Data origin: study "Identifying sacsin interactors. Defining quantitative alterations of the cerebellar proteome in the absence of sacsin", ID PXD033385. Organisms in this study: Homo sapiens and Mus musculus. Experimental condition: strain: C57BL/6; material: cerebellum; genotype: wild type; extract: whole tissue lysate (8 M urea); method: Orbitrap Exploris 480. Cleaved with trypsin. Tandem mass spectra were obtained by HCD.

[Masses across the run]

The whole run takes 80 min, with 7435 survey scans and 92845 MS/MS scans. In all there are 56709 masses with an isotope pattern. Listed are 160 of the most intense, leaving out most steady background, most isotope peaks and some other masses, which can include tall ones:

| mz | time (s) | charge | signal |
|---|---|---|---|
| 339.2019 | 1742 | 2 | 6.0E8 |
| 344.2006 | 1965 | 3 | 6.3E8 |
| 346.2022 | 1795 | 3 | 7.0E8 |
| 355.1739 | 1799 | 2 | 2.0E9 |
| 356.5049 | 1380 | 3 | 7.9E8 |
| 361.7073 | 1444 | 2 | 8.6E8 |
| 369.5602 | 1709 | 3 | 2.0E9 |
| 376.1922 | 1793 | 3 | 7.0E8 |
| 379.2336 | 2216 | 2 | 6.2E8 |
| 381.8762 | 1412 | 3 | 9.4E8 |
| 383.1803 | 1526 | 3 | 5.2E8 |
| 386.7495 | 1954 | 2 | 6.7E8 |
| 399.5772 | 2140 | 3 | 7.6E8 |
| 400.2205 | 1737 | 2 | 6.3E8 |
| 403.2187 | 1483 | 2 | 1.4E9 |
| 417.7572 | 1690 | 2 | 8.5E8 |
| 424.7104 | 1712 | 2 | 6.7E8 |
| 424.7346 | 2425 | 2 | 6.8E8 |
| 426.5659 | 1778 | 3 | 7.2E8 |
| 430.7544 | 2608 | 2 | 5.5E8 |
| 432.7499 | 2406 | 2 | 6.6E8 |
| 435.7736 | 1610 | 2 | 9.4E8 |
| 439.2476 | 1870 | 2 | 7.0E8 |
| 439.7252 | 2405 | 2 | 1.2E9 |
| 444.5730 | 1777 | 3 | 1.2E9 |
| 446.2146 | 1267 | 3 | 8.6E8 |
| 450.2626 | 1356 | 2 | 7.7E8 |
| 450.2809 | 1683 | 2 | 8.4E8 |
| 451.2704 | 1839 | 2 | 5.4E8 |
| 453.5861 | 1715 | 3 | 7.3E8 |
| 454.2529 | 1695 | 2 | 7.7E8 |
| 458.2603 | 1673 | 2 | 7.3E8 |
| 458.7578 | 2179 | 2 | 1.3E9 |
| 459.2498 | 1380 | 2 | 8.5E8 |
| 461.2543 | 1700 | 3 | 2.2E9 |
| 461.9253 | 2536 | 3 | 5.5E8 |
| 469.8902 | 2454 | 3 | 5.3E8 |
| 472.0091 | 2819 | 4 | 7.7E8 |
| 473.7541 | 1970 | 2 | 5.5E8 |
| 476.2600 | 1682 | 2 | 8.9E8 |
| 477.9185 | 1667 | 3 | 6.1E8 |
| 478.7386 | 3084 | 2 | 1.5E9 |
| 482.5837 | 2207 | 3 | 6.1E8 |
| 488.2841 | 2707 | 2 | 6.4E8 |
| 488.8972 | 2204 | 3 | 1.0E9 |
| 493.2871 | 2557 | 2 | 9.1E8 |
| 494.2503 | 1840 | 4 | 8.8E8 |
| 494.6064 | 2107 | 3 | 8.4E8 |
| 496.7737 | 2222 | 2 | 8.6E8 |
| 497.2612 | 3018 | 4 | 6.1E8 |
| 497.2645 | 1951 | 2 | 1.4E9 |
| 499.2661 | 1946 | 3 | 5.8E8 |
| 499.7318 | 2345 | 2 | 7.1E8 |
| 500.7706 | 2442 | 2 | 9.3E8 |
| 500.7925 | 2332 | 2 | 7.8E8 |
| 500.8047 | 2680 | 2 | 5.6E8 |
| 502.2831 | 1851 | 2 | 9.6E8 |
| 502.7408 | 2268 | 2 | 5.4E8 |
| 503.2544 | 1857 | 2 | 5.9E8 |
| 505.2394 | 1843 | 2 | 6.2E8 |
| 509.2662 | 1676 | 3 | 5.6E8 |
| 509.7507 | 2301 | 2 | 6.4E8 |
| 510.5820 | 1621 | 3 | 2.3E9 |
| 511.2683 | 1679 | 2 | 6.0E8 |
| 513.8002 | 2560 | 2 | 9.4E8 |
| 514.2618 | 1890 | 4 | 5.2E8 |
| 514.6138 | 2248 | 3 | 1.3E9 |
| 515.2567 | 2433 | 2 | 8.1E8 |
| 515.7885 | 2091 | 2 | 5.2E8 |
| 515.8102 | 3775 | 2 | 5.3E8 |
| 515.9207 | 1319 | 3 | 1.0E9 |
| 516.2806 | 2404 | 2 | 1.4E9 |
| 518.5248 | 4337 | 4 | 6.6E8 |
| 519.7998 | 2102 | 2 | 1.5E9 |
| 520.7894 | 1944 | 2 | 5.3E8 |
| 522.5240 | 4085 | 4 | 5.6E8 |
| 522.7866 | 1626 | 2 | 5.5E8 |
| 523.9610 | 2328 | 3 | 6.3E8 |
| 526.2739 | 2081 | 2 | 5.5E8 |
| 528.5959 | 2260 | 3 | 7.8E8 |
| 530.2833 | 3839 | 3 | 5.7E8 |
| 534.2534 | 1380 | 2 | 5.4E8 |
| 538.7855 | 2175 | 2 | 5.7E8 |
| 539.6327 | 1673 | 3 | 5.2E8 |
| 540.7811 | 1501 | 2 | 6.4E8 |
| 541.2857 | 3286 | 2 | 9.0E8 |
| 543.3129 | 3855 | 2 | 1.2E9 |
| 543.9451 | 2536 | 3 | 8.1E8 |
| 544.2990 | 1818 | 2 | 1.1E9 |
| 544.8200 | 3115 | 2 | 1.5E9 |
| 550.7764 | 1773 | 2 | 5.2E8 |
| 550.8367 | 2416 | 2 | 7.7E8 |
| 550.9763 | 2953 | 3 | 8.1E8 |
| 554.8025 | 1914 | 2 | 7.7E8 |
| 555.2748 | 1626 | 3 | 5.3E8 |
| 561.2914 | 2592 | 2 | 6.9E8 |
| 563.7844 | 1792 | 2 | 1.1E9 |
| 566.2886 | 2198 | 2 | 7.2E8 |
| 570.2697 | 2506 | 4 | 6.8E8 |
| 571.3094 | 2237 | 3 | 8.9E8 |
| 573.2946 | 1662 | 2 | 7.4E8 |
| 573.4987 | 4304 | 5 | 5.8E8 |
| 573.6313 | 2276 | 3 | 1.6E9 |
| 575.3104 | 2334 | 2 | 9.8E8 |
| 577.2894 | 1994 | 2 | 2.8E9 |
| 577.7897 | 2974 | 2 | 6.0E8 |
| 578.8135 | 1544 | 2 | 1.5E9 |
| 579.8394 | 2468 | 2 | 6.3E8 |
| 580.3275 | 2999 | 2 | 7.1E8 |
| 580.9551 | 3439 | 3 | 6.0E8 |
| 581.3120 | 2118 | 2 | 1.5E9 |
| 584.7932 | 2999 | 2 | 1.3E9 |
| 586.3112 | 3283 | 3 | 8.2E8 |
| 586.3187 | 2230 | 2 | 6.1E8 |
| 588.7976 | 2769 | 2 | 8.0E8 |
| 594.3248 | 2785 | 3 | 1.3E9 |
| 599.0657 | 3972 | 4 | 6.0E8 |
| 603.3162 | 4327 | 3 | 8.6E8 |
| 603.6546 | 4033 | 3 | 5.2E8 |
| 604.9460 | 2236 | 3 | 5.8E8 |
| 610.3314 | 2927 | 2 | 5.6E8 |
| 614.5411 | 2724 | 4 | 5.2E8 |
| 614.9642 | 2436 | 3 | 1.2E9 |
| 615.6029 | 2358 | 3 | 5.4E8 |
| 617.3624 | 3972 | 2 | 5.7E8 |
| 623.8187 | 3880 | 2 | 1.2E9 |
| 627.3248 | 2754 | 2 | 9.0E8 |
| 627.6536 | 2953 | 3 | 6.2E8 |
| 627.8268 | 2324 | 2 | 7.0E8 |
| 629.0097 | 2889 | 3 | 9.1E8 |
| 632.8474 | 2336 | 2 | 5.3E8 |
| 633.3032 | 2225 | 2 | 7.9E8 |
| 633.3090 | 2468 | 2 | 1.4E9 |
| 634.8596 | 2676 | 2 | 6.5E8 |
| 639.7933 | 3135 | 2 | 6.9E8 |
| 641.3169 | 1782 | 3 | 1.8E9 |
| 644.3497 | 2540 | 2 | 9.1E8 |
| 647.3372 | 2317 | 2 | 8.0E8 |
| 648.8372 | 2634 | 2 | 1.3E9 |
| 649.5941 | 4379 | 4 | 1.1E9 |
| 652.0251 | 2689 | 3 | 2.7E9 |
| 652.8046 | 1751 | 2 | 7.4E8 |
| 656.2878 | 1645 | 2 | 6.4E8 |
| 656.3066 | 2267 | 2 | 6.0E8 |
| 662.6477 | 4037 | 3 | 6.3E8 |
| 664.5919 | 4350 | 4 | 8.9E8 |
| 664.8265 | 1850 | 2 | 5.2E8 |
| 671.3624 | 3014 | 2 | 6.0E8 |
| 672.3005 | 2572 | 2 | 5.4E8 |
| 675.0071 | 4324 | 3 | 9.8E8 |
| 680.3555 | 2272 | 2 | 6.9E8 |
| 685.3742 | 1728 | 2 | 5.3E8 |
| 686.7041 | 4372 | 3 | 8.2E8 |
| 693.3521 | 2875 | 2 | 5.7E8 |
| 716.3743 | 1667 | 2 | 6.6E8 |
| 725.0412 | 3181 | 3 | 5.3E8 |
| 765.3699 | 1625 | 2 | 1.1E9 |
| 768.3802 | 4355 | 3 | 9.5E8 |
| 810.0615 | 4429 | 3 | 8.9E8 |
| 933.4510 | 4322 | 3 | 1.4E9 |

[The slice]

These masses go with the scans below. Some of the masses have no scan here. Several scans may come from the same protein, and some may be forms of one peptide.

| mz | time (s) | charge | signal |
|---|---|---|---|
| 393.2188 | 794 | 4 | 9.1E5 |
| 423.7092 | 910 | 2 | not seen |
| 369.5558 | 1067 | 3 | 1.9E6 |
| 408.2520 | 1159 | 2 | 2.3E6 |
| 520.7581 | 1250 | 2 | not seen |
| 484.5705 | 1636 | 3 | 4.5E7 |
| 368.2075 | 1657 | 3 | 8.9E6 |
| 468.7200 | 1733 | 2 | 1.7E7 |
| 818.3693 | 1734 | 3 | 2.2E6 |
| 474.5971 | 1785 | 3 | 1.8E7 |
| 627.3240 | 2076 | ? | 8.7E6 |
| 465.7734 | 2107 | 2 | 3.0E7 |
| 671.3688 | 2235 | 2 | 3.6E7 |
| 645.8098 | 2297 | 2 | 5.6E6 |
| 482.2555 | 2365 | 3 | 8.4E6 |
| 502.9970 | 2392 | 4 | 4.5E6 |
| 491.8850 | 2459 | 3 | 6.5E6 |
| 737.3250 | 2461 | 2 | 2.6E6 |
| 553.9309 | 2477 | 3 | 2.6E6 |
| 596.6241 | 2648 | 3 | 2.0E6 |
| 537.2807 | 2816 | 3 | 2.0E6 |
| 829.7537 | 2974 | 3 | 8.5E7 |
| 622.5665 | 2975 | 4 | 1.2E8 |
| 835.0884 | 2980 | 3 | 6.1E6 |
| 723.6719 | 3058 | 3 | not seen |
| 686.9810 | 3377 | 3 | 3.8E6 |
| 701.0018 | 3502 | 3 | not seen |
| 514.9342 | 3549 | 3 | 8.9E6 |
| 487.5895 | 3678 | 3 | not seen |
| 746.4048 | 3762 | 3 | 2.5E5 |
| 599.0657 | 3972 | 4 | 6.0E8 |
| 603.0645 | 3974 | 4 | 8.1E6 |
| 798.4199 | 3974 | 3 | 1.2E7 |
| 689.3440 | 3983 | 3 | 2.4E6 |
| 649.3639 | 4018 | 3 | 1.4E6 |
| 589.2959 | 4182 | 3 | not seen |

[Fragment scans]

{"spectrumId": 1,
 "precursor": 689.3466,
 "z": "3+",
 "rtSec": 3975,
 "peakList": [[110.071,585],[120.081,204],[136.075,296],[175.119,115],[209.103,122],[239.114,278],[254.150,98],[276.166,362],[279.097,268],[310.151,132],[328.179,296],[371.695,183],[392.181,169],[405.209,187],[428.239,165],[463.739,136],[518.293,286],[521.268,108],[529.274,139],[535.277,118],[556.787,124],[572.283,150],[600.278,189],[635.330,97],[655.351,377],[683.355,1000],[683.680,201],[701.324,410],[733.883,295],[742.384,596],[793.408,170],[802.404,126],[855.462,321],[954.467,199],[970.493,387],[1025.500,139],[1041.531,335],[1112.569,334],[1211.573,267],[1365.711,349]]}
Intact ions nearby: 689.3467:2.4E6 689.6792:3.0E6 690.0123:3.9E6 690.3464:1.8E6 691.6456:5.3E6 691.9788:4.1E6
Peptide: YDIAHTPGVAADLSHIETR
Match confidence: 0.99
Protein: Malate dehydrogenase, mitochondrial (Mdh2, P08249)
Ions assigned: 110.071 is imm. H, 136.075 is imm. Y, 175.119 is y1, 209.103 is int AH, 239.114 is int HT, 254.150 is int PGV, 276.166 is y2, 279.097 is b2, 310.151 is int AHT, 328.179 is y5(2+), 371.695 is y6(2+), 392.181 is b3, 405.209 is y3, 428.239 is y7(2+), 518.293 is y4, 521.268 is y9(2+), 556.787 is y10(2+), 572.283 is a5, 600.278 is b5, 655.351 is y5, 683.355 is y13(2+), 701.324 is b6, 733.883 is y14(2+), 742.384 is y6, 793.408 is y15-H2O(2+), 802.404 is y15(2+), 855.462 is y7, 954.467 is b9, 970.493 is y8, 1025.500 is b10, 1041.531 is y9, 1112.569 is y10, 1211.573 is b12, 1365.711 is y13

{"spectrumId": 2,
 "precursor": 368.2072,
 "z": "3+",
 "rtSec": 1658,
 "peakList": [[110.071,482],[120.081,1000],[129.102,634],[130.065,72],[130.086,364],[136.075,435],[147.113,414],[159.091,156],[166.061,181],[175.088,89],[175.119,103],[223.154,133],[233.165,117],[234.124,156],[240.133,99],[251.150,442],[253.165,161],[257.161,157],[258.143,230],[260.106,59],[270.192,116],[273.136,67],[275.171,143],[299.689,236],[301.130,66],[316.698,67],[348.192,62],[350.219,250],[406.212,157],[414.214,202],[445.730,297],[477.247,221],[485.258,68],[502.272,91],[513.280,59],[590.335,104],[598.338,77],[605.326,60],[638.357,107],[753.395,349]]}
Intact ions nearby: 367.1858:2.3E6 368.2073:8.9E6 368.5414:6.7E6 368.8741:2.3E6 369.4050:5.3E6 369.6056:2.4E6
Peptide: VLHYLAMQK
Match confidence: 0.99
Protein: Rab3 GTPase-activating protein catalytic subunit (Rab3gap1, Q80UJ7)
Ions assigned: 110.071 is imm. H, 129.102 is y1-H2O, 130.086 is y1-NH3, 136.075 is imm. Y, 147.113 is y1, 223.154 is int LH-CO, 251.150 is int LH, 257.161 is y2-H2O, 258.143 is y2-NH3, 260.106 is int MQ, 273.136 is int HY-CO, 275.171 is y2, 301.130 is int HY, 348.192 is int YLA, 350.219 is b3, 406.212 is y3, 414.214 is int LHY, 445.730 is y7(2+), 477.247 is y4, 502.272 is y8(2+), 513.280 is b4, 590.335 is y5, 753.395 is y6

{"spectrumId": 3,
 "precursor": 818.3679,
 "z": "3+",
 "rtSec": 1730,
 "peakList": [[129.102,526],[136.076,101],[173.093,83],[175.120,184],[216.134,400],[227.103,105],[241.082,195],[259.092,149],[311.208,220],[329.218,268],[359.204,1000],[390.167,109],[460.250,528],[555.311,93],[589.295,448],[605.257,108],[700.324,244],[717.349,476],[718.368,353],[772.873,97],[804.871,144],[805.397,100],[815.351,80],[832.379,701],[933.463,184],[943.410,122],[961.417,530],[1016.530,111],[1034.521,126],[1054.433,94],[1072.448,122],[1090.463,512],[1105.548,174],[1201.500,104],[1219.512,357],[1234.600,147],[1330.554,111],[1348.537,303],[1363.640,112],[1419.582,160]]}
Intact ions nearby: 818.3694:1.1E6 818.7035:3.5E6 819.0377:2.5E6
Peptide: SKLPEYSQTAEEEEDQETPSR
Match confidence: 0.99
Protein: Apoptotic chromatin condensation inducer in the nucleus (Acin1, Q9JIX8)
Ions assigned: 136.076 is imm. Y, 173.093 is int TA, 175.120 is y1, 216.134 is b2, 227.103 is int PE, 241.082 is int EE-H2O, 259.092 is int EE, 311.208 is b3-H2O, 329.218 is b3, 359.204 is y3, 390.167 is int PEY, 460.250 is y4, 555.311 is b5, 589.295 is y5, 605.257 is int PEYSQ, 700.324 is y6-NH3, 717.349 is y6, 718.368 is b6, 805.397 is b7, 815.351 is y7-NH3, 832.379 is y7, 933.463 is b8, 943.410 is y8-H2O, 961.417 is y8, 1034.521 is b9, 1054.433 is y18-NH3(2+), 1072.448 is y9-H2O, 1090.463 is y9, 1105.548 is b10, 1201.500 is y10-H2O, 1219.512 is y10, 1234.600 is b11, 1330.554 is y11-H2O, 1348.537 is y11, 1363.640 is b12, 1419.582 is y12

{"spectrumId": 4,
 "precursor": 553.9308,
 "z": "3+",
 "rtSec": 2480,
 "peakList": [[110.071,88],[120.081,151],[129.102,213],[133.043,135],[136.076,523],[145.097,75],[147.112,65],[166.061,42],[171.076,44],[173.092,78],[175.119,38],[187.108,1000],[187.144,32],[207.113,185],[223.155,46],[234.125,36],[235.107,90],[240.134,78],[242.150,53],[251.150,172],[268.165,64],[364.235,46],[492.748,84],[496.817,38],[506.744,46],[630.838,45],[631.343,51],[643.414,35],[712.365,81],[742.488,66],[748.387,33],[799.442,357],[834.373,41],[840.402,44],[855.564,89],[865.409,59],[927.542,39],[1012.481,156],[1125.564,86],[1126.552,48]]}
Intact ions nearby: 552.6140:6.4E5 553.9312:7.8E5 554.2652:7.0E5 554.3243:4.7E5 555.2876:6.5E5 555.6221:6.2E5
Peptide: ATLQEGHQFLC[+57.0215]STPA
Match confidence: 0.90
Protein: Bis(5'-nucleosyl)-tetraphosphatase [asymmetrical] (Nudt2, P56380)
Ions assigned: 110.071 is imm. H, 120.081 is imm. F, 133.043 is imm. C(cam), 145.097 is a2, 173.092 is b2, 187.108 is y2, 268.165 is b3-H2O, 506.744 is b9(2+), 865.409 is b8, 1012.481 is b9, 1125.564 is b10

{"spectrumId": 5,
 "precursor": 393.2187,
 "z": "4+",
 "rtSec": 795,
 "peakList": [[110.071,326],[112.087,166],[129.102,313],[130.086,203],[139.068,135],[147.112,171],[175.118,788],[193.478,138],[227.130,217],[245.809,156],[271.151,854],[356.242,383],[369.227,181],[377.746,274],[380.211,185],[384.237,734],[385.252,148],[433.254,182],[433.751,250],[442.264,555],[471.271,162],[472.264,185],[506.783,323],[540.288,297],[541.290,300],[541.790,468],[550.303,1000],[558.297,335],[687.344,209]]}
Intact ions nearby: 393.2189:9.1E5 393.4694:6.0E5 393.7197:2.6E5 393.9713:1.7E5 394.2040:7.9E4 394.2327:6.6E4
Peptide: RNLSSEEVARPRR
Match confidence: 0.99
Protein: SH3-containing GRB2-like protein 3-interacting protein 1 (Sgip1, Q8VD37)
Ions assigned: 112.087 is imm. R-NH3, 175.118 is y1, 227.130 is b4-H2O(2+), 271.151 is b2, 356.242 is a3, 369.227 is y6-NH3(2+), 377.746 is y6(2+), 384.237 is b3, 433.254 is y7-H2O(2+), 433.751 is y7-NH3(2+), 442.264 is y7(2+), 471.271 is b4, 506.783 is y8(2+), 540.288 is b5-H2O, 541.290 is y9-H2O(2+), 541.790 is y9-NH3(2+), 550.303 is y9(2+), 558.297 is b5, 687.344 is b6

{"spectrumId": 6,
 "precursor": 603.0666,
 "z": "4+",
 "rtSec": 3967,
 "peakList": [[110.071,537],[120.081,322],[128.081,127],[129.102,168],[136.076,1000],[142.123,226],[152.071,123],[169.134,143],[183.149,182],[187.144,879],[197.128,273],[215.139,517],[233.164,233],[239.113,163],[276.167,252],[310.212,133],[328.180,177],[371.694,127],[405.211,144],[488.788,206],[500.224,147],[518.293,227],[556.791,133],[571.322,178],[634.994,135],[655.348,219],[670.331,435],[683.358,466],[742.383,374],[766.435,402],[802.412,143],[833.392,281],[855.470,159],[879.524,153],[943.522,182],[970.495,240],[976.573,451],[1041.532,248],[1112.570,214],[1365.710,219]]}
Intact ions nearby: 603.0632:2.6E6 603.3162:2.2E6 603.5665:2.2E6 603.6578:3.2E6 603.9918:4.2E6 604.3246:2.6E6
Peptide: unidentified

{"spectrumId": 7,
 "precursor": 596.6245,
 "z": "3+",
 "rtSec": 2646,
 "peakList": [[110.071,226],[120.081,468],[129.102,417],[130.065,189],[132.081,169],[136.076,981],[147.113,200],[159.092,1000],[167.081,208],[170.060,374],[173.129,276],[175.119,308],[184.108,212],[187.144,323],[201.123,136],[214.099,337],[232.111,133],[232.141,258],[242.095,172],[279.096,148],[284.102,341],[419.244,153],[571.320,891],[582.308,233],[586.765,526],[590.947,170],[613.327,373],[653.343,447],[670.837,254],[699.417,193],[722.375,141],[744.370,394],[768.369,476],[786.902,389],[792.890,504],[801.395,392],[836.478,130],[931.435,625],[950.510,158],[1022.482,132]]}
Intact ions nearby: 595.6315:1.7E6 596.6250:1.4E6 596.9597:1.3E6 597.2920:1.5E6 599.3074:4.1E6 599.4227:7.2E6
Peptide: WNFDFQNHKPLEGR
Match confidence: 0.99
Protein: Cyclin-dependent kinase inhibitor 1B (Cdkn1b, P46414)
Ions assigned: 110.071 is imm. H, 120.081 is imm. F, 159.092 is imm. W, 175.119 is y1, 232.141 is y2, 284.102 is b2-NH3, 571.320 is y5, 590.947 is precursor-NH3(3+), 613.327 is y10(2+), 670.837 is y11(2+), 699.417 is y6, 744.370 is y12(2+), 792.890 is y13-NH3(2+), 801.395 is y13(2+), 836.478 is y7, 950.510 is y8

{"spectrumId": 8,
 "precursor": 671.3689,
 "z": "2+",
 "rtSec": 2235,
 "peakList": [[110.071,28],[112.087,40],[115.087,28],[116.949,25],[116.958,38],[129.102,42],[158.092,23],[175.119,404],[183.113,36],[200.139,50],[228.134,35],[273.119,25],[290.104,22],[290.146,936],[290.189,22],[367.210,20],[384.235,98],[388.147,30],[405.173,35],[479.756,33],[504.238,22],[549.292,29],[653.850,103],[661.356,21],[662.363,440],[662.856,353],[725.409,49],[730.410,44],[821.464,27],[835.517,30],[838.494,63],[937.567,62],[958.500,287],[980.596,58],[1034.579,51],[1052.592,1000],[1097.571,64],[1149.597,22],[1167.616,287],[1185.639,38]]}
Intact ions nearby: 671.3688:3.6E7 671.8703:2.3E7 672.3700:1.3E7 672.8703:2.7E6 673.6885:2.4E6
Peptide: QVRPMLLVDDR
Match confidence: 0.99
Protein: Haloacid dehalogenase-like hydrolase domain-containing protein 2 (Hdhd2, Q3UGR5)
Ions assigned: 112.087 is imm. R-NH3, 158.092 is y1-NH3, 175.119 is y1, 200.139 is a2, 228.134 is b2, 273.119 is y2-NH3, 290.146 is y2, 367.210 is b3-NH3, 384.235 is b3, 388.147 is y3-NH3, 405.173 is y3, 479.756 is y8(2+), 504.238 is y4, 549.292 is y9-NH3(2+), 662.363 is precursor-H2O(2+), 662.856 is precursor-NH3(2+), 725.409 is b6, 730.410 is y6, 821.464 is b7-NH3, 838.494 is b7, 937.567 is b8, 958.500 is y8, 1034.579 is b9-H2O, 1052.592 is b9, 1097.571 is y9-NH3, 1149.597 is b10-H2O, 1167.616 is b10

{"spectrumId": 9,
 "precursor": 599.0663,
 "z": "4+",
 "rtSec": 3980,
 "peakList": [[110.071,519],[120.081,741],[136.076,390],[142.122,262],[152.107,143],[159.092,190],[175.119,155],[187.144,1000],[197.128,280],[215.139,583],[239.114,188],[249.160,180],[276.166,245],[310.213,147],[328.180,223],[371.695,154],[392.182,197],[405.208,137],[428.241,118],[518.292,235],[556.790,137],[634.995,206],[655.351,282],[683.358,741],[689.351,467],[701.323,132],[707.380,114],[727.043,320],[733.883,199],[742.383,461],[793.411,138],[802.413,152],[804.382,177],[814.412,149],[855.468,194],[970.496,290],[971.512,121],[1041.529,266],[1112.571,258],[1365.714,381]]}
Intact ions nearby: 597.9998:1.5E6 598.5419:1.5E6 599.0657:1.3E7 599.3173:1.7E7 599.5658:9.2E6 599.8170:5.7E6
Compared with scan 1, the neutral mass is about 327.22 Da heavier. Shared peaks include that scan's y8, y9, y10, y10(2+), y13, y13(2+), y14(2+) and y15(2+).
Peptide: LTLYDIAHTPGVAADLSHIETR
Match confidence: 0.99
Protein: Malate dehydrogenase, mitochondrial (Mdh2, P08249)
Ions assigned: 110.071 is imm. H, 136.076 is imm. Y, 175.119 is y1, 187.144 is a2, 197.128 is b2-H2O, 215.139 is b2, 239.114 is int HT, 276.166 is y2, 310.213 is b3-H2O, 328.180 is y5(2+), 371.695 is y6(2+), 392.182 is int LYD, 405.208 is y3, 428.241 is y7(2+), 518.292 is y4, 556.790 is y10(2+), 634.995 is y18(3+), 655.351 is y5, 683.358 is y13(2+), 689.351 is y19(3+), 727.043 is y20(3+), 733.883 is y14(2+), 742.383 is y6, 793.411 is y15-H2O(2+), 802.413 is y15(2+), 855.468 is y7, 970.496 is y8, 1041.529 is y9, 1112.571 is y10, 1365.714 is y13

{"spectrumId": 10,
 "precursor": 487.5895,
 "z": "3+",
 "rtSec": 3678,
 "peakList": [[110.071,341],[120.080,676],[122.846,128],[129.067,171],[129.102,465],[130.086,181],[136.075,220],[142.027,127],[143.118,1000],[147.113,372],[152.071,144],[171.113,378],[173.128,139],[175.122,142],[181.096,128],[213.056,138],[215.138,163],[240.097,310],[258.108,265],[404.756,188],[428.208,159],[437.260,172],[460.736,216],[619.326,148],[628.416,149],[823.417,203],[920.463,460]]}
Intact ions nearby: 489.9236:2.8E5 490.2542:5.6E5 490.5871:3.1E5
Peptide: GLEQIPGFQC[+57.0215]LAK
Match confidence: 0.99
Protein: Serine hydrolase RBBP9 (Rbbp9, O88851)
Ions assigned: 120.080 is imm. F, 129.102 is y1-H2O, 130.086 is y1-NH3, 143.118 is a2, 147.113 is y1, 171.113 is b2, 240.097 is int EQ-H2O, 258.108 is int EQ, 428.208 is b4, 460.736 is y8(2+), 619.326 is y5, 823.417 is y7, 920.463 is y8

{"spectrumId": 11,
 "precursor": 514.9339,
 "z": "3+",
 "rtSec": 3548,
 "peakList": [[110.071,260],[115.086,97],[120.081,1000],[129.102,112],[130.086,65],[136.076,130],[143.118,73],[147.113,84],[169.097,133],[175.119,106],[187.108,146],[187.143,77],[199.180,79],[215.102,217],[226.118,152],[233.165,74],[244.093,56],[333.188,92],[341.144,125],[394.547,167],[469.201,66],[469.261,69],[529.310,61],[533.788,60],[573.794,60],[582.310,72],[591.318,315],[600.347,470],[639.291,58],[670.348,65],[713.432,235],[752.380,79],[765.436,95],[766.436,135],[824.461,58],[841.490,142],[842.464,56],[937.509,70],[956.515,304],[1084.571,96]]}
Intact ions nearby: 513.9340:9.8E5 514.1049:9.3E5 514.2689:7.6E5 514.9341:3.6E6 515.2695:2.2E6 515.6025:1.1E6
Peptide: VDFPQDQLAT[-18.0106]LTGR
Match confidence: 0.85
Protein: Malate dehydrogenase, mitochondrial (Mdh2, P08249)
Ions assigned: 120.081 is imm. F, 175.119 is y1, 187.108 is a2, 215.102 is b2, 226.118 is int PQ, 244.093 is int QD, 333.188 is y3, 341.144 is int PQD, 394.547 is y11(3+), 469.201 is int PQDQ, 529.310 is y5, 533.788 is y10-H2O(2+), 582.310 is y11-H2O(2+), 591.318 is y11(2+), 600.347 is y6, 713.432 is y7, 824.461 is y8-NH3, 841.490 is y8, 956.515 is y9, 1084.571 is y10

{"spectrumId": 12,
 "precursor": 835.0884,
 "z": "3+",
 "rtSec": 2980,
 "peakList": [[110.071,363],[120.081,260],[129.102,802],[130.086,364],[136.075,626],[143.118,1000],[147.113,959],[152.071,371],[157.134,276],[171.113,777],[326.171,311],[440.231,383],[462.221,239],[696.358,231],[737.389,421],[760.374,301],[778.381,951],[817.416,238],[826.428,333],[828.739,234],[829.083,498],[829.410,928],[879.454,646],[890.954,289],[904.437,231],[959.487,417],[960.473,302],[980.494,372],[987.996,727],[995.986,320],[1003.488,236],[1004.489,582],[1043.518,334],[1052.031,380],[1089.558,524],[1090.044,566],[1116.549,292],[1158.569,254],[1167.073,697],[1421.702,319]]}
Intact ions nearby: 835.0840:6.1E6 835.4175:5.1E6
Peptide: no peptide assigned

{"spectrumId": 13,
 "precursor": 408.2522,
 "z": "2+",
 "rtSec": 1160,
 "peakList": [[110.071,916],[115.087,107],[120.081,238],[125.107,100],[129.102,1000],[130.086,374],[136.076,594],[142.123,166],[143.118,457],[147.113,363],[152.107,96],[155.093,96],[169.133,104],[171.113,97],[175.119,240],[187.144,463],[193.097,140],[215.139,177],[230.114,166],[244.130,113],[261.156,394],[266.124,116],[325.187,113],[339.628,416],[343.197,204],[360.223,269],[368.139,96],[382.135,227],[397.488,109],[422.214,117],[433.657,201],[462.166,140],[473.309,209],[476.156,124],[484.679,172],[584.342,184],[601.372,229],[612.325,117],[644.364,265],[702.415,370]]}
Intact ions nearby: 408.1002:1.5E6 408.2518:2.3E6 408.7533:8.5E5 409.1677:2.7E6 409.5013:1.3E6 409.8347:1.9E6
Peptide: LTQLVNK
Match confidence: 0.99
Protein: Metaxin (Mtx3, D3YTP3)
Ions assigned: 129.102 is y1-H2O, 130.086 is y1-NH3, 147.113 is y1, 187.144 is a2, 215.139 is b2, 244.130 is y2-NH3, 261.156 is y2, 325.187 is b3-H2O, 343.197 is b3, 360.223 is y3, 473.309 is y4, 584.342 is y5-NH3, 601.372 is y5, 702.415 is y6

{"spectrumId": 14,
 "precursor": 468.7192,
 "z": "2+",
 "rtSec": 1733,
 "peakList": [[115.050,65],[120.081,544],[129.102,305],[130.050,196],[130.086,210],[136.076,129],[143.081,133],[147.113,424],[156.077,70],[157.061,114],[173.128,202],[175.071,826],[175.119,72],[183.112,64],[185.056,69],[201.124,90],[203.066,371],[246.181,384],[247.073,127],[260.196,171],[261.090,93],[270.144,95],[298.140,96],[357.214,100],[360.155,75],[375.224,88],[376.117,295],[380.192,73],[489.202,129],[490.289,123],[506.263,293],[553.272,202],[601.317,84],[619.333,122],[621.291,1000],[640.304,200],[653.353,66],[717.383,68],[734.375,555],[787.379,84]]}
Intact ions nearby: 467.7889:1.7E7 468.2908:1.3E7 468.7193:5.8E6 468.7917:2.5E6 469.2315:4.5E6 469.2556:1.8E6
Peptide: DSLDMEVK
Match confidence: 0.99
Protein: Endophilin-A1 (Sh3gl2, Q62420)
Ions assigned: 129.102 is y1-H2O, 130.086 is y1-NH3, 147.113 is y1, 173.128 is int SL-CO, 175.071 is a2, 183.112 is int SL-H2O, 185.056 is b2-H2O, 201.124 is int SL, 203.066 is b2, 246.181 is y2, 247.073 is int DM, 261.090 is int ME, 298.140 is b3-H2O, 357.214 is y3-H2O, 360.155 is int LDM, 375.224 is y3, 376.117 is int DME, 489.202 is int LDME, 506.263 is y4, 621.291 is y5, 734.375 is y6
Likely co-fragmented peptide: SPRPDSFETEIK, 3+, precursor 469.24. Ions: 260.196 is y2, 490.289 is y4, 553.272 is b5, 619.333 is y5, 640.304 is b6

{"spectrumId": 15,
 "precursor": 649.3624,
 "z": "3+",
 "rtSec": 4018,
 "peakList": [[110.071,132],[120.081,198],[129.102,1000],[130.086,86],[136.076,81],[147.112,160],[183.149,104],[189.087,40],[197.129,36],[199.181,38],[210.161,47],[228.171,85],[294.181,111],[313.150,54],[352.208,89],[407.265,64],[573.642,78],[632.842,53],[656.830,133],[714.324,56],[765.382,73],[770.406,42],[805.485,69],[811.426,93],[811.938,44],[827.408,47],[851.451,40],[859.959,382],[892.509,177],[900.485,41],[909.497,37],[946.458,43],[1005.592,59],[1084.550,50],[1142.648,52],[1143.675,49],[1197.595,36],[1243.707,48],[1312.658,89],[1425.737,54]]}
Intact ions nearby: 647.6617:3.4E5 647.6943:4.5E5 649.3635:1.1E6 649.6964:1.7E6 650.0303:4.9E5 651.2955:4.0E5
Peptide: KVPSQYTHLSGLLDIFK
Match confidence: 0.99
Protein: Rab3 GTPase-activating protein catalytic subunit (Rab3gap1, Q80UJ7)
Ions assigned: 110.071 is imm. H, 120.081 is imm. F, 129.102 is y1-H2O, 130.086 is y1-NH3, 136.076 is imm. Y, 147.112 is y1, 197.129 is int VP, 210.161 is b2-H2O, 228.171 is b2, 294.181 is y2, 313.150 is int PSQ, 407.265 is y3, 573.642 is y15(3+), 714.324 is int PSQYTH, 770.406 is b14(2+), 805.485 is y7, 811.426 is y14(2+), 851.451 is y15-NH3(2+), 859.959 is y15(2+), 892.509 is y8, 900.485 is b16(2+), 909.497 is y16(2+), 1005.592 is y9, 1142.648 is y10, 1243.707 is y11

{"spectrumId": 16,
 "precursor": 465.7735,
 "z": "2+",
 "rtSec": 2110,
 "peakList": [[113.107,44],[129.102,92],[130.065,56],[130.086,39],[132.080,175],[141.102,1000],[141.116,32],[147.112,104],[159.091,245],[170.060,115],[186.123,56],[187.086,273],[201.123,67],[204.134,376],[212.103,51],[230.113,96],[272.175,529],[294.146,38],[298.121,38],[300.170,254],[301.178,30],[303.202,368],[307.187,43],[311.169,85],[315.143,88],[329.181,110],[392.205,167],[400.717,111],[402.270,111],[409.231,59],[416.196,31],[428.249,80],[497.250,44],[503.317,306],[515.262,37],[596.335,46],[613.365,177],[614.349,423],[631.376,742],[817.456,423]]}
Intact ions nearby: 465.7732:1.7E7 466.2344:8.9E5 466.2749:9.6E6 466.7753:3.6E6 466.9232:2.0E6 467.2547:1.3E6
Peptide: LWQTVVGK
Match confidence: 0.99
Protein: Serine-threonine kinase receptor-associated protein (Strap, Q9Z1Z2)
Ions assigned: 129.102 is y1-H2O, 130.086 is y1-NH3, 147.112 is y1, 159.091 is imm. W, 186.123 is y2-H2O, 201.123 is int TV, 204.134 is y2, 212.103 is int QT-H2O, 230.113 is int QT, 272.175 is a2, 300.170 is b2, 303.202 is y3, 307.187 is y6-H2O(2+), 311.169 is int QTV-H2O, 315.143 is int WQ, 329.181 is int QTV, 400.717 is y7-NH3(2+), 402.270 is y4, 409.231 is y7(2+), 428.249 is int QTVV, 503.317 is y5, 515.262 is int WQTV, 613.365 is y6-H2O, 614.349 is y6-NH3, 631.376 is y6, 817.456 is y7

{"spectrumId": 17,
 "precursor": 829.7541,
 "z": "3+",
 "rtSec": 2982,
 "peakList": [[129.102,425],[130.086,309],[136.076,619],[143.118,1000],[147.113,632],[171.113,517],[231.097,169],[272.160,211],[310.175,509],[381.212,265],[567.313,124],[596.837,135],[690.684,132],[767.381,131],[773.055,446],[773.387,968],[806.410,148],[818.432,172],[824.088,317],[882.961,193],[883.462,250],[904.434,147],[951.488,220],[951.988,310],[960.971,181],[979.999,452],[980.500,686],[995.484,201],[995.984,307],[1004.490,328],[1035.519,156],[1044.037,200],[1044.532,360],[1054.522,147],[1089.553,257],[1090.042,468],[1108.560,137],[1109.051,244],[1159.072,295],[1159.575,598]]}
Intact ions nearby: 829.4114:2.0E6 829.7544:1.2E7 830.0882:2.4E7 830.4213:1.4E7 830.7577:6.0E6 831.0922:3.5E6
Peptide: AVTEQGHELSNEERNLLSVAYK
Match confidence: 0.99
Protein: 14-3-3 protein beta/alpha (Ywhab, Q9CQV8)
Ions assigned: 129.102 is y1-H2O, 130.086 is y1-NH3, 136.076 is imm. Y, 143.118 is a2, 147.113 is y1, 171.113 is b2, 231.097 is int TE, 272.160 is b3, 310.175 is y2, 381.212 is y3, 567.313 is y5, 596.837 is y10(2+), 773.055 is y20(3+), 773.387 is y20(3+) iso1, 818.432 is y14(2+), 882.961 is y15(2+), 883.462 is y15(2+) iso1, 904.434 is b16(2+), 951.488 is y16(2+), 951.988 is y16(2+) iso1, 960.971 is b17(2+), 979.999 is y17(2+), 980.500 is y17(2+) iso1, 995.484 is b18-H2O(2+), 995.984 is b18-NH3(2+), 1004.490 is b18(2+), 1035.519 is y18-NH3(2+), 1044.037 is y18(2+), 1044.532 is y18(2+) iso1, 1159.072 is y20(2+), 1159.575 is y20(2+) iso1

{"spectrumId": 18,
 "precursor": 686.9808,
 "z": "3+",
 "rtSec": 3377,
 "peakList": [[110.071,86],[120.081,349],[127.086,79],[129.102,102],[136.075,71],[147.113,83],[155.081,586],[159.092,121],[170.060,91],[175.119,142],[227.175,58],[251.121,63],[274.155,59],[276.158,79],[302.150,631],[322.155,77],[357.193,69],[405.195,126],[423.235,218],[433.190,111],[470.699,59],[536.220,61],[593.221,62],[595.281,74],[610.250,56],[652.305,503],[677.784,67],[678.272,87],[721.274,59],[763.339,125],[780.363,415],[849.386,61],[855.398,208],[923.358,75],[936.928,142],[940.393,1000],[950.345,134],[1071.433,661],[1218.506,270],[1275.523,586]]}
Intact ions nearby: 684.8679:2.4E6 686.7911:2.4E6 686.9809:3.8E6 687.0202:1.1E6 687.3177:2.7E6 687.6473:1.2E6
Peptide: WYSPRDYIEEEVTDEK
Match confidence: 0.90
Protein: Rab3 GTPase-activating protein catalytic subunit (Rab3gap1, Q80UJ7)
Ions assigned: 129.102 is y1-H2O, 136.075 is imm. Y, 147.113 is y1, 159.092 is imm. W, 276.158 is y2, 322.155 is a2, 849.386 is y7, 855.398 is y14(2+), 936.928 is y15(2+)

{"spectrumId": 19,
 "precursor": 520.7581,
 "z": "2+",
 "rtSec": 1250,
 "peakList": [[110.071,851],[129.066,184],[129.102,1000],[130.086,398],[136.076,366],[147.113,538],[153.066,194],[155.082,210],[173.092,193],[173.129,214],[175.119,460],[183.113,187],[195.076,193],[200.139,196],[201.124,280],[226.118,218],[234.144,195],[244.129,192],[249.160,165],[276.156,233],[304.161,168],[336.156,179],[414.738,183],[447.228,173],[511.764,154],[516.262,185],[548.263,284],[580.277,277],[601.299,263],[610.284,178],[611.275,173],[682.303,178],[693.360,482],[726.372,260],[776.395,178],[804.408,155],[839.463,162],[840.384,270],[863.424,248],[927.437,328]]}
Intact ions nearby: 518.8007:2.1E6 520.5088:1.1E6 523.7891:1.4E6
Peptide: LSM[+15.9949]INTMSK
Match confidence: 0.99
Protein: Endophilin-A1 (Sh3gl2, Q62420)
Ions assigned: 129.102 is y1-H2O, 130.086 is y1-NH3, 147.113 is y1, 173.129 is a2, 183.113 is b2-H2O, 201.124 is b2, 234.144 is y2, 580.277 is y5, 693.360 is y6, 776.395 is y7-CH4SO, 863.424 is y8-CH4SO, 927.437 is y8

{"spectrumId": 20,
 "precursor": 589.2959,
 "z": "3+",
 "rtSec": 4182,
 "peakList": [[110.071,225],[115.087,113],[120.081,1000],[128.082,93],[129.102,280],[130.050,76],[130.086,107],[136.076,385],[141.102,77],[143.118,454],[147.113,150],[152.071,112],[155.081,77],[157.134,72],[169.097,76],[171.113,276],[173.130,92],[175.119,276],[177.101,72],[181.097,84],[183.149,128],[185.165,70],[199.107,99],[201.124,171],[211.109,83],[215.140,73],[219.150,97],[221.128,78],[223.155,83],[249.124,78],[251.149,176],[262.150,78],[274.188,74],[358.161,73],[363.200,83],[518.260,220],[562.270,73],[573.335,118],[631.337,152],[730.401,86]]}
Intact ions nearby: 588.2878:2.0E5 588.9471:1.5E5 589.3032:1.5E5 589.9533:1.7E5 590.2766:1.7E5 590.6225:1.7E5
Peptide: unknown

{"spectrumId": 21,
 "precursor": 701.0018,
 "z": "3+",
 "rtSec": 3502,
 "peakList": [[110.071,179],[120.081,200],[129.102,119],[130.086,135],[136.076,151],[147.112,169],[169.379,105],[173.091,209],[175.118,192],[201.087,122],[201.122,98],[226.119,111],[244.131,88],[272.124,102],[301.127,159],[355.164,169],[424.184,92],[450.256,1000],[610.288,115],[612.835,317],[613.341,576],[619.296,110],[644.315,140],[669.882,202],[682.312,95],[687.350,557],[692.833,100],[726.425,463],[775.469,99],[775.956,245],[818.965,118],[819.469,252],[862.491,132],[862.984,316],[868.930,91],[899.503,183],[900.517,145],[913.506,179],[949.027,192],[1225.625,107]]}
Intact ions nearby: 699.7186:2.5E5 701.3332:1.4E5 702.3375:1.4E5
Peptide: not identified

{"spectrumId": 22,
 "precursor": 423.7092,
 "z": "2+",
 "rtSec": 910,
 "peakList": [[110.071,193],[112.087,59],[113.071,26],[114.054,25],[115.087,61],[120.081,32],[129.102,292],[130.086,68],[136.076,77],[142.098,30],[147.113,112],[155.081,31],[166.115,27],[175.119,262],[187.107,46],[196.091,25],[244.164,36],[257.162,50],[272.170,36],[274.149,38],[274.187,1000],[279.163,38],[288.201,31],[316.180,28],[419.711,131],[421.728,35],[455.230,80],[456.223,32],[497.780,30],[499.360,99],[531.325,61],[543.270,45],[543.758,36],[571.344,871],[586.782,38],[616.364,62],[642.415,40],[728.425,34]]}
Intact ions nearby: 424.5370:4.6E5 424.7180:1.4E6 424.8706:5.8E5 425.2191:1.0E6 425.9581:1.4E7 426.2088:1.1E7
Peptide: unknown

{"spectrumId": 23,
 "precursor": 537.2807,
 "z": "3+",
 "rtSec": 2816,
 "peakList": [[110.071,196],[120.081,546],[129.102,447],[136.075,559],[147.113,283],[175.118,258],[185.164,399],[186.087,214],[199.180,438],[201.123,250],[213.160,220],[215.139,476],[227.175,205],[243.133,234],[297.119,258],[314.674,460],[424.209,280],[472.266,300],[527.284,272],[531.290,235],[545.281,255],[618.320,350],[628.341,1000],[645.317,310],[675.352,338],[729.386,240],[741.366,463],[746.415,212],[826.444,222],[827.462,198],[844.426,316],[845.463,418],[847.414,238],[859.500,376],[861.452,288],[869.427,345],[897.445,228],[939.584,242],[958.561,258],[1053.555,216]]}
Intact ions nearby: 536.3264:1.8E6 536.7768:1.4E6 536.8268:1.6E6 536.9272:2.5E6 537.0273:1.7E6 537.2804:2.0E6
Peptide: KKDTAASGYGTQNIR
Match confidence: 0.20
Other possibilities: GAGSLELPAWVKE[-18.0106]DR, probability 0.05; GAGSLELPAWVKED[-18.0106]R, probability 0.05
Ions assigned (top candidate): 129.102 is b2(2+), 136.075 is imm. Y, 175.118 is y1, 527.284 is b5-NH3, 741.366 is y14(2+)

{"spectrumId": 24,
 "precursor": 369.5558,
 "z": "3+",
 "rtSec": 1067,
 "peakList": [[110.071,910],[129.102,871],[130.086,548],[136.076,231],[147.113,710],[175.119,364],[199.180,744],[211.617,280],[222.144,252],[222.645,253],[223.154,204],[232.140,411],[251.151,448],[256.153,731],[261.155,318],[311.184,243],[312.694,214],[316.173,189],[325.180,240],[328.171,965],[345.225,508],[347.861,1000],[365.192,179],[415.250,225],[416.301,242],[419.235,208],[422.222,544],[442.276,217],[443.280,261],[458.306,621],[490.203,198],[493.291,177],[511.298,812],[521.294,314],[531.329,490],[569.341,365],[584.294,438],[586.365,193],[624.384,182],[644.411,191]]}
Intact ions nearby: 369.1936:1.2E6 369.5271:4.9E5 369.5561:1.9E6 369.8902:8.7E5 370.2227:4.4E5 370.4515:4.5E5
Peptide: QRHVQLLGR
Match confidence: 0.99
Protein: Cytoplasmic FMR1-interacting protein 2 (Cyfip2, Q5SQX6) (or a close relative)
Ions assigned: 110.071 is imm. H, 175.119 is y1, 211.617 is b3(2+), 232.140 is y2, 261.155 is b4(2+), 316.173 is b5-H2O(2+), 325.180 is b5(2+), 345.225 is y3, 365.192 is int HVQ, 422.222 is b3, 458.306 is y4, 521.294 is b4, 569.341 is y5-NH3, 586.365 is y5

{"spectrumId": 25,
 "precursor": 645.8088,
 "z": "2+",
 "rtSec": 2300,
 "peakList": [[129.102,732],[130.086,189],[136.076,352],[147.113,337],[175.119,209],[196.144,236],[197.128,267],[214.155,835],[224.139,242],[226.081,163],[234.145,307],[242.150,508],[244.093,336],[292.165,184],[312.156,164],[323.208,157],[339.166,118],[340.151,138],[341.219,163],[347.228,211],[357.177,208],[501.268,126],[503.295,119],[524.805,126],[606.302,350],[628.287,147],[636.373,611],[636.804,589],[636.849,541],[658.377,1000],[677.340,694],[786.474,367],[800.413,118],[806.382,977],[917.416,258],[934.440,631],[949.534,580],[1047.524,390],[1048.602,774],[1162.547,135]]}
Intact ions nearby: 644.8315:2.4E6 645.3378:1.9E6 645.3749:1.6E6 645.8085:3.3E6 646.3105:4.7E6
Peptide: QDLQEACSQLR
Match confidence: 0.99
Protein: Membrane associated guanylate kinase-like protein (Mpp3, Q6XE40)
Ions assigned: 175.119 is y1, 226.081 is b2-H2O, 244.093 is b2, 339.166 is b3-H2O, 340.151 is b3-NH3, 357.177 is b3, 503.295 is y4, 606.302 is y5, 636.804 is precursor-H2O(2+), 677.340 is y6, 806.382 is y7, 917.416 is y8-NH3, 934.440 is y8, 1047.524 is y9, 1162.547 is y10

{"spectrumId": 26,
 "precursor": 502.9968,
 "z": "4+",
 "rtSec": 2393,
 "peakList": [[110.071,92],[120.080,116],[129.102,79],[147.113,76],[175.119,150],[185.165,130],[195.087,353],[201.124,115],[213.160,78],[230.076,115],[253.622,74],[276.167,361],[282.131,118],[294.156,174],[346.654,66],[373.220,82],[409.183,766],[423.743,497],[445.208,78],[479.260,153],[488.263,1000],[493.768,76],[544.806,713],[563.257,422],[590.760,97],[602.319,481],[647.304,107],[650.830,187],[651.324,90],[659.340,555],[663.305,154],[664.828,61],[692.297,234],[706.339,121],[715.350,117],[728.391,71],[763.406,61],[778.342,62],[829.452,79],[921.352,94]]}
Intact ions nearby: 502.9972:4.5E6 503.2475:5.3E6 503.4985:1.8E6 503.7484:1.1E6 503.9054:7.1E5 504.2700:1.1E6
Peptide: GHVDPGENDLETALRETR
Match confidence: 0.99
Protein: Bis(5'-nucleosyl)-tetraphosphatase [asymmetrical] (Nudt2, P56380)
Ions assigned: 110.071 is imm. H, 175.119 is y1, 195.087 is b2, 230.076 is int ND, 253.622 is b5(2+), 276.167 is y2, 282.131 is b6(2+), 294.156 is b3, 346.654 is b7(2+), 373.220 is y6(2+), 409.183 is b4, 423.743 is y7(2+), 479.260 is y8-H2O(2+), 488.263 is y8(2+), 544.806 is y9(2+), 563.257 is b6, 602.319 is y10(2+), 650.830 is y11-NH3(2+), 651.324 is y17(3+), 659.340 is y11(2+), 692.297 is b7, 715.350 is y12-NH3(2+), 829.452 is y7-NH3

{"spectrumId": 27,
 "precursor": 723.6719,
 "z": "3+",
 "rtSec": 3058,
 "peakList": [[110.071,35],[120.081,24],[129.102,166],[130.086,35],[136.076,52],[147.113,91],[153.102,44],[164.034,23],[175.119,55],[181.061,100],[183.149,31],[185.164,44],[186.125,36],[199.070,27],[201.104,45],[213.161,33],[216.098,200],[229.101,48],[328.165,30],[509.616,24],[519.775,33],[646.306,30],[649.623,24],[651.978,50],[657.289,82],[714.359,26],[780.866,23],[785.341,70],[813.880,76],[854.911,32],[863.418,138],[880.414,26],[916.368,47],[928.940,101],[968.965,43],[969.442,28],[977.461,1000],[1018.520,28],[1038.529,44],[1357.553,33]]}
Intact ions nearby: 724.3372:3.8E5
Peptide: SQPMVLRGPSAEMQGYMMR
Match confidence: 0.99
Protein: Ras/Rap GTPase-activating protein SynGAP (Syngap1, F6SEU4)
Ions assigned: 136.076 is imm. Y, 175.119 is y1, 185.164 is int VL-CO, 199.070 is b2-NH3, 201.104 is int PM-CO, 213.161 is int VL, 216.098 is b2, 229.101 is int PM, 651.978 is y17(3+), 657.289 is y5, 785.341 is y6, 813.880 is y14(2+), 854.911 is y15-NH3(2+), 863.418 is y15(2+), 916.368 is y7, 928.940 is y16(2+), 968.965 is y17-NH3(2+), 977.461 is y17(2+), 1357.553 is y12

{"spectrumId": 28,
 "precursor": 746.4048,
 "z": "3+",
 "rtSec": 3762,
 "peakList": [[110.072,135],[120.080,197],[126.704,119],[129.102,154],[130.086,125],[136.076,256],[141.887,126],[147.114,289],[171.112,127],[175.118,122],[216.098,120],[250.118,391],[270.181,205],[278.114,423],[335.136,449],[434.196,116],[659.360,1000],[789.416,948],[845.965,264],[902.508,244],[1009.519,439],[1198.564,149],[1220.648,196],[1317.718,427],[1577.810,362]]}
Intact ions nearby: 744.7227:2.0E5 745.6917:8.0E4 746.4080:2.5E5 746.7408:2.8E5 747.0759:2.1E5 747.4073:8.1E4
Peptide: NYGVIIPYPPSNRYETLLK
Match confidence: 0.90
Protein: Cytoplasmic FMR1-interacting protein 2 (Cyfip2, Q5SQX6)
Ions assigned: 129.102 is y1-H2O, 130.086 is y1-NH3, 136.076 is imm. Y, 147.114 is y1, 250.118 is a2, 270.181 is int GVI, 278.114 is b2, 335.136 is b3, 434.196 is b4, 659.360 is y11(2+), 789.416 is y13(2+), 845.965 is y14(2+), 902.508 is y15(2+), 1220.648 is y10, 1317.718 is y11, 1577.810 is y13

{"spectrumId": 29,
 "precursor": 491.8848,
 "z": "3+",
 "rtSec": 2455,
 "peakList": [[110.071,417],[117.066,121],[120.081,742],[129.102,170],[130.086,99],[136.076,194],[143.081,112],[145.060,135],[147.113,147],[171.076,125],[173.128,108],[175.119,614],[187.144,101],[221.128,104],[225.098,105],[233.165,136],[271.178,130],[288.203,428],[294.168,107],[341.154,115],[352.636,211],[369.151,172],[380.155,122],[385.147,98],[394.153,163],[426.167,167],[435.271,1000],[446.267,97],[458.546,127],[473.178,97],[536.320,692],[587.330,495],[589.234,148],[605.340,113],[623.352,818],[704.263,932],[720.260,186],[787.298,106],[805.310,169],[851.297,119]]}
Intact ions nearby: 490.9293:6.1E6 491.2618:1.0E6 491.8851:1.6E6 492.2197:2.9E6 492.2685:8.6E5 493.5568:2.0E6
Peptide: SGSHGYDM[+15.9949]STFIR
Match confidence: 0.99
Protein: Clathrin coat assembly protein AP180 (Snap91, Q61548)
Ions assigned: 110.071 is imm. H, 117.066 is a2, 120.081 is imm. F, 136.076 is imm. Y, 145.060 is b2, 175.119 is y1, 225.098 is int SH, 271.178 is y2-NH3, 288.203 is y2, 341.154 is a4, 352.636 is b7(2+), 369.151 is b4, 435.271 is y3, 473.178 is int HGYD, 536.320 is y4, 589.234 is b6, 605.340 is y5-H2O, 623.352 is y5, 704.263 is b7, 787.298 is b8-CH4SO, 851.297 is b8

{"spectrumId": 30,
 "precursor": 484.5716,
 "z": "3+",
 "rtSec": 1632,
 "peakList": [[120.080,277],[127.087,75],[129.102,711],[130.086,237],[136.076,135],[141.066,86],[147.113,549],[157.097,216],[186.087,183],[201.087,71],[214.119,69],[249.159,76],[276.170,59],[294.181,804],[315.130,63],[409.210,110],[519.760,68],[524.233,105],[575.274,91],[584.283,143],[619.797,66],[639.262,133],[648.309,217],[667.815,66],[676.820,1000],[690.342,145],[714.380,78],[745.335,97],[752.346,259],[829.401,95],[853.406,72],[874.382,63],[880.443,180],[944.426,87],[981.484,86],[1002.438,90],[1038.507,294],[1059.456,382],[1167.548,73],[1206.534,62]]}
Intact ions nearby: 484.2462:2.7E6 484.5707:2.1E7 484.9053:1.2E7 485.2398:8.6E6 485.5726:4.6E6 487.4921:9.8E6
Peptide: VGGAEGTKLDDDFK
Match confidence: 0.99
Protein: Endophilin-A1 (Sh3gl2, Q62420) (or a close relative)
Ions assigned: 120.080 is imm. F, 129.102 is a2, 130.086 is y1-NH3, 147.113 is y1, 157.097 is b2, 186.087 is int GGA, 201.087 is int AE, 214.119 is b3, 276.170 is y2-H2O, 294.181 is y2, 315.130 is int GGAE, 409.210 is y3, 519.760 is y9(2+), 524.233 is y4, 575.274 is y10-H2O(2+), 584.283 is y10(2+), 619.797 is y11(2+), 639.262 is y5, 648.309 is y12(2+), 667.815 is y13-H2O(2+), 676.820 is y13(2+), 752.346 is y6, 880.443 is y7, 981.484 is y8, 1038.507 is y9, 1167.548 is y10

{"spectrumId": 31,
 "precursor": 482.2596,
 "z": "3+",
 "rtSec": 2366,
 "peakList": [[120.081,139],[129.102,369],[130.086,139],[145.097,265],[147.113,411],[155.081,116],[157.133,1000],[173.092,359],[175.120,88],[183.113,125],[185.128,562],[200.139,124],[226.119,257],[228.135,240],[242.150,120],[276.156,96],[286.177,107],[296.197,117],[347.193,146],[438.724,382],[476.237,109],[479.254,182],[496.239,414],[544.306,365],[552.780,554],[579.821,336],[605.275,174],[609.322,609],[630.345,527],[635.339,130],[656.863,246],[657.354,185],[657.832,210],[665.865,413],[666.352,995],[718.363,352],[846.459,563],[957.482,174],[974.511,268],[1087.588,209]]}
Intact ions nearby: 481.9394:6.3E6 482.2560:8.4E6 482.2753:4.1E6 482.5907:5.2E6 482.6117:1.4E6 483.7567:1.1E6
Peptide: INIIDNTWRGSR
Match confidence: 0.99
Protein: Metaxin (Mtx3, D3YTP3)
Ions assigned: 175.120 is y1, 200.139 is a2, 228.135 is b2, 438.724 is y7(2+), 496.239 is y8(2+), 552.780 is y9(2+), 609.322 is y10(2+), 657.832 is y11-NH3(2+), 666.352 is y11(2+)
Likely co-fragmented peptide: LATALQKLEEAEK, 3+, precursor 481.94. Ions: 147.113 is y1, 185.128 is b2, 276.156 is y2, 286.177 is b3, 347.193 is y3, 476.237 is y4, 605.275 is y5, 718.363 is y6, 846.459 is y7, 974.511 is y8

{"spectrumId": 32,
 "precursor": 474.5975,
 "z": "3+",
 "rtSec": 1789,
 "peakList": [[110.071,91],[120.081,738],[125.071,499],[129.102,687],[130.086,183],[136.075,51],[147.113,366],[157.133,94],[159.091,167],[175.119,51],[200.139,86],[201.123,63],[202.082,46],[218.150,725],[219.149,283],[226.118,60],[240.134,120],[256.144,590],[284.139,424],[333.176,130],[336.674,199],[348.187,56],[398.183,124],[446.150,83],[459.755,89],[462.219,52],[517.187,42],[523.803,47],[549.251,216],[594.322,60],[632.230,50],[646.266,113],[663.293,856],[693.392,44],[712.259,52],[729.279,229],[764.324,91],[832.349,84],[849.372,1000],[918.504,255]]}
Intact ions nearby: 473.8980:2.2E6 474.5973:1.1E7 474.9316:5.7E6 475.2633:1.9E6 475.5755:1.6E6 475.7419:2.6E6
Peptide: FVEKPQVFVSNK
Match confidence: 0.99
Protein: Mannose-1-phosphate guanylyltransferase catalytic subunit beta (Gmppb, Q8BTZ7)
Ions assigned: 120.081 is imm. F, 129.102 is y1-H2O, 130.086 is y1-NH3, 147.113 is y1, 219.149 is a2, 348.187 is y3, 459.755 is y8(2+), 523.803 is y9(2+), 594.322 is y5, 693.392 is y6, 918.504 is y8

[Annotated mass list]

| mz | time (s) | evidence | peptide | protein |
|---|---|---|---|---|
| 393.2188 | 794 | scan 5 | RNLSSEEVARPRR | Sgip1 |
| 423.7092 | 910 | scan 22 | no label | - |
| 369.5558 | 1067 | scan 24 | QRHVQLLGR | Cyfip2 (or a close relative) |
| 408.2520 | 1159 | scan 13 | LTQLVNK | Mtx3 |
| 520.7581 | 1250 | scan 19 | LSM[+15.9949]INTMSK | Sh3gl2 |
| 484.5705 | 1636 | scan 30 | VGGAEGTKLDDDFK | Sh3gl2 (or a close relative) |
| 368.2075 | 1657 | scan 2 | VLHYLAMQK | Rab3gap1 |
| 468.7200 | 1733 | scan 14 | DSLDMEVK | Sh3gl2 |
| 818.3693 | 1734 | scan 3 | SKLPEYSQTAEEEEDQETPSR | Acin1 |
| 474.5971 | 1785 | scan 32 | FVEKPQVFVSNK | Gmppb |
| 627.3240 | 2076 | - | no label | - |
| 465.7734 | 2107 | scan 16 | LWQTVVGK | Strap |
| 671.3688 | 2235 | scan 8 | QVRPMLLVDDR | Hdhd2 |
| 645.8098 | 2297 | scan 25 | QDLQEACSQLR | Mpp3 |
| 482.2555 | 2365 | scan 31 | INIIDNTWRGSR | Mtx3 |
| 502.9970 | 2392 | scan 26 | GHVDPGENDLETALRETR | Nudt2 |
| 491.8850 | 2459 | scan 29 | SGSHGYDM[+15.9949]STFIR | Snap91 |
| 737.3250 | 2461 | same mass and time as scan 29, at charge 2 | SGSHGYDM[+15.9949]STFIR | Snap91 |
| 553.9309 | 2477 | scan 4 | ATLQEGHQFLC[+57.0215]STPA | Nudt2 |
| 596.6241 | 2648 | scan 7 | WNFDFQNHKPLEGR | Cdkn1b |
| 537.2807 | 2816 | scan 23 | KKDTAASGYGTQNIR (only a guess) | - |
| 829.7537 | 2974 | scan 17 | AVTEQGHELSNEERNLLSVAYK | Ywhab |
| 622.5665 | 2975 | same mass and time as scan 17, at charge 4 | AVTEQGHELSNEERNLLSVAYK | Ywhab |
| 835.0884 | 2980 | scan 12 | no label | - |
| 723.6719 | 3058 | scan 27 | SQPMVLRGPSAEMQGYMMR | Syngap1 |
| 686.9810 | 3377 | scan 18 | WYSPRDYIEEEVTDEK | Rab3gap1 |
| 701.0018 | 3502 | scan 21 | no label | - |
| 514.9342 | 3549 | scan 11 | VDFPQDQLAT[-18.0106]LTGR | Mdh2 |
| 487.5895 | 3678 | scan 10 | GLEQIPGFQC[+57.0215]LAK | Rbbp9 |
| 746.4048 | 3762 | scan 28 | NYGVIIPYPPSNRYETLLK | Cyfip2 |
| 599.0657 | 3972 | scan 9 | LTLYDIAHTPGVAADLSHIETR | Mdh2 |
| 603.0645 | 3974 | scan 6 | no label | - |
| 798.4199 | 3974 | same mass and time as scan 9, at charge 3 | LTLYDIAHTPGVAADLSHIETR | Mdh2 |
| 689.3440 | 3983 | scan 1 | YDIAHTPGVAADLSHIETR | Mdh2 |
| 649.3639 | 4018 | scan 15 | KVPSQYTHLSGLLDIFK | Rab3gap1 |
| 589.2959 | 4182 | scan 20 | no label | - |

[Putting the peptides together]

- Scans 1, 9 and 11: 3 peptides of Malate dehydrogenase, mitochondrial (Mdh2, P08249). These scans cover residues 53-74 and 216-229 of its 338 residues.
- Scans 2, 15 and 18: 3 peptides of Rab3 GTPase-activating protein catalytic subunit (Rab3gap1, Q80UJ7). These scans cover residues 197-213, 701-716 and 764-772 of its 981 residues.
- Scans 4 and 26: 2 peptides of Bis(5'-nucleosyl)-tetraphosphatase [asymmetrical] (Nudt2, P56380). These scans cover residues 43-60 and 133-147 of its 147 residues.
- Scans 13 and 31: 2 peptides of Metaxin (Mtx3, D3YTP3). These scans cover residues 39-50 and 263-269 of its 312 residues.
- Scans 14, 19 and 30: 3 peptides of Endophilin-A1 (Sh3gl2, Q62420). These scans cover residues 21-34, 68-76 and 129-136 of its 352 residues. 1 of the peptides could also come from a close relative.
- Scans 24 and 28: 2 peptides of Cytoplasmic FMR1-interacting protein 2 (Cyfip2, Q5SQX6). These scans cover residues 732-759 of its 1253 residues. 1 of the peptides could also come from a close relative.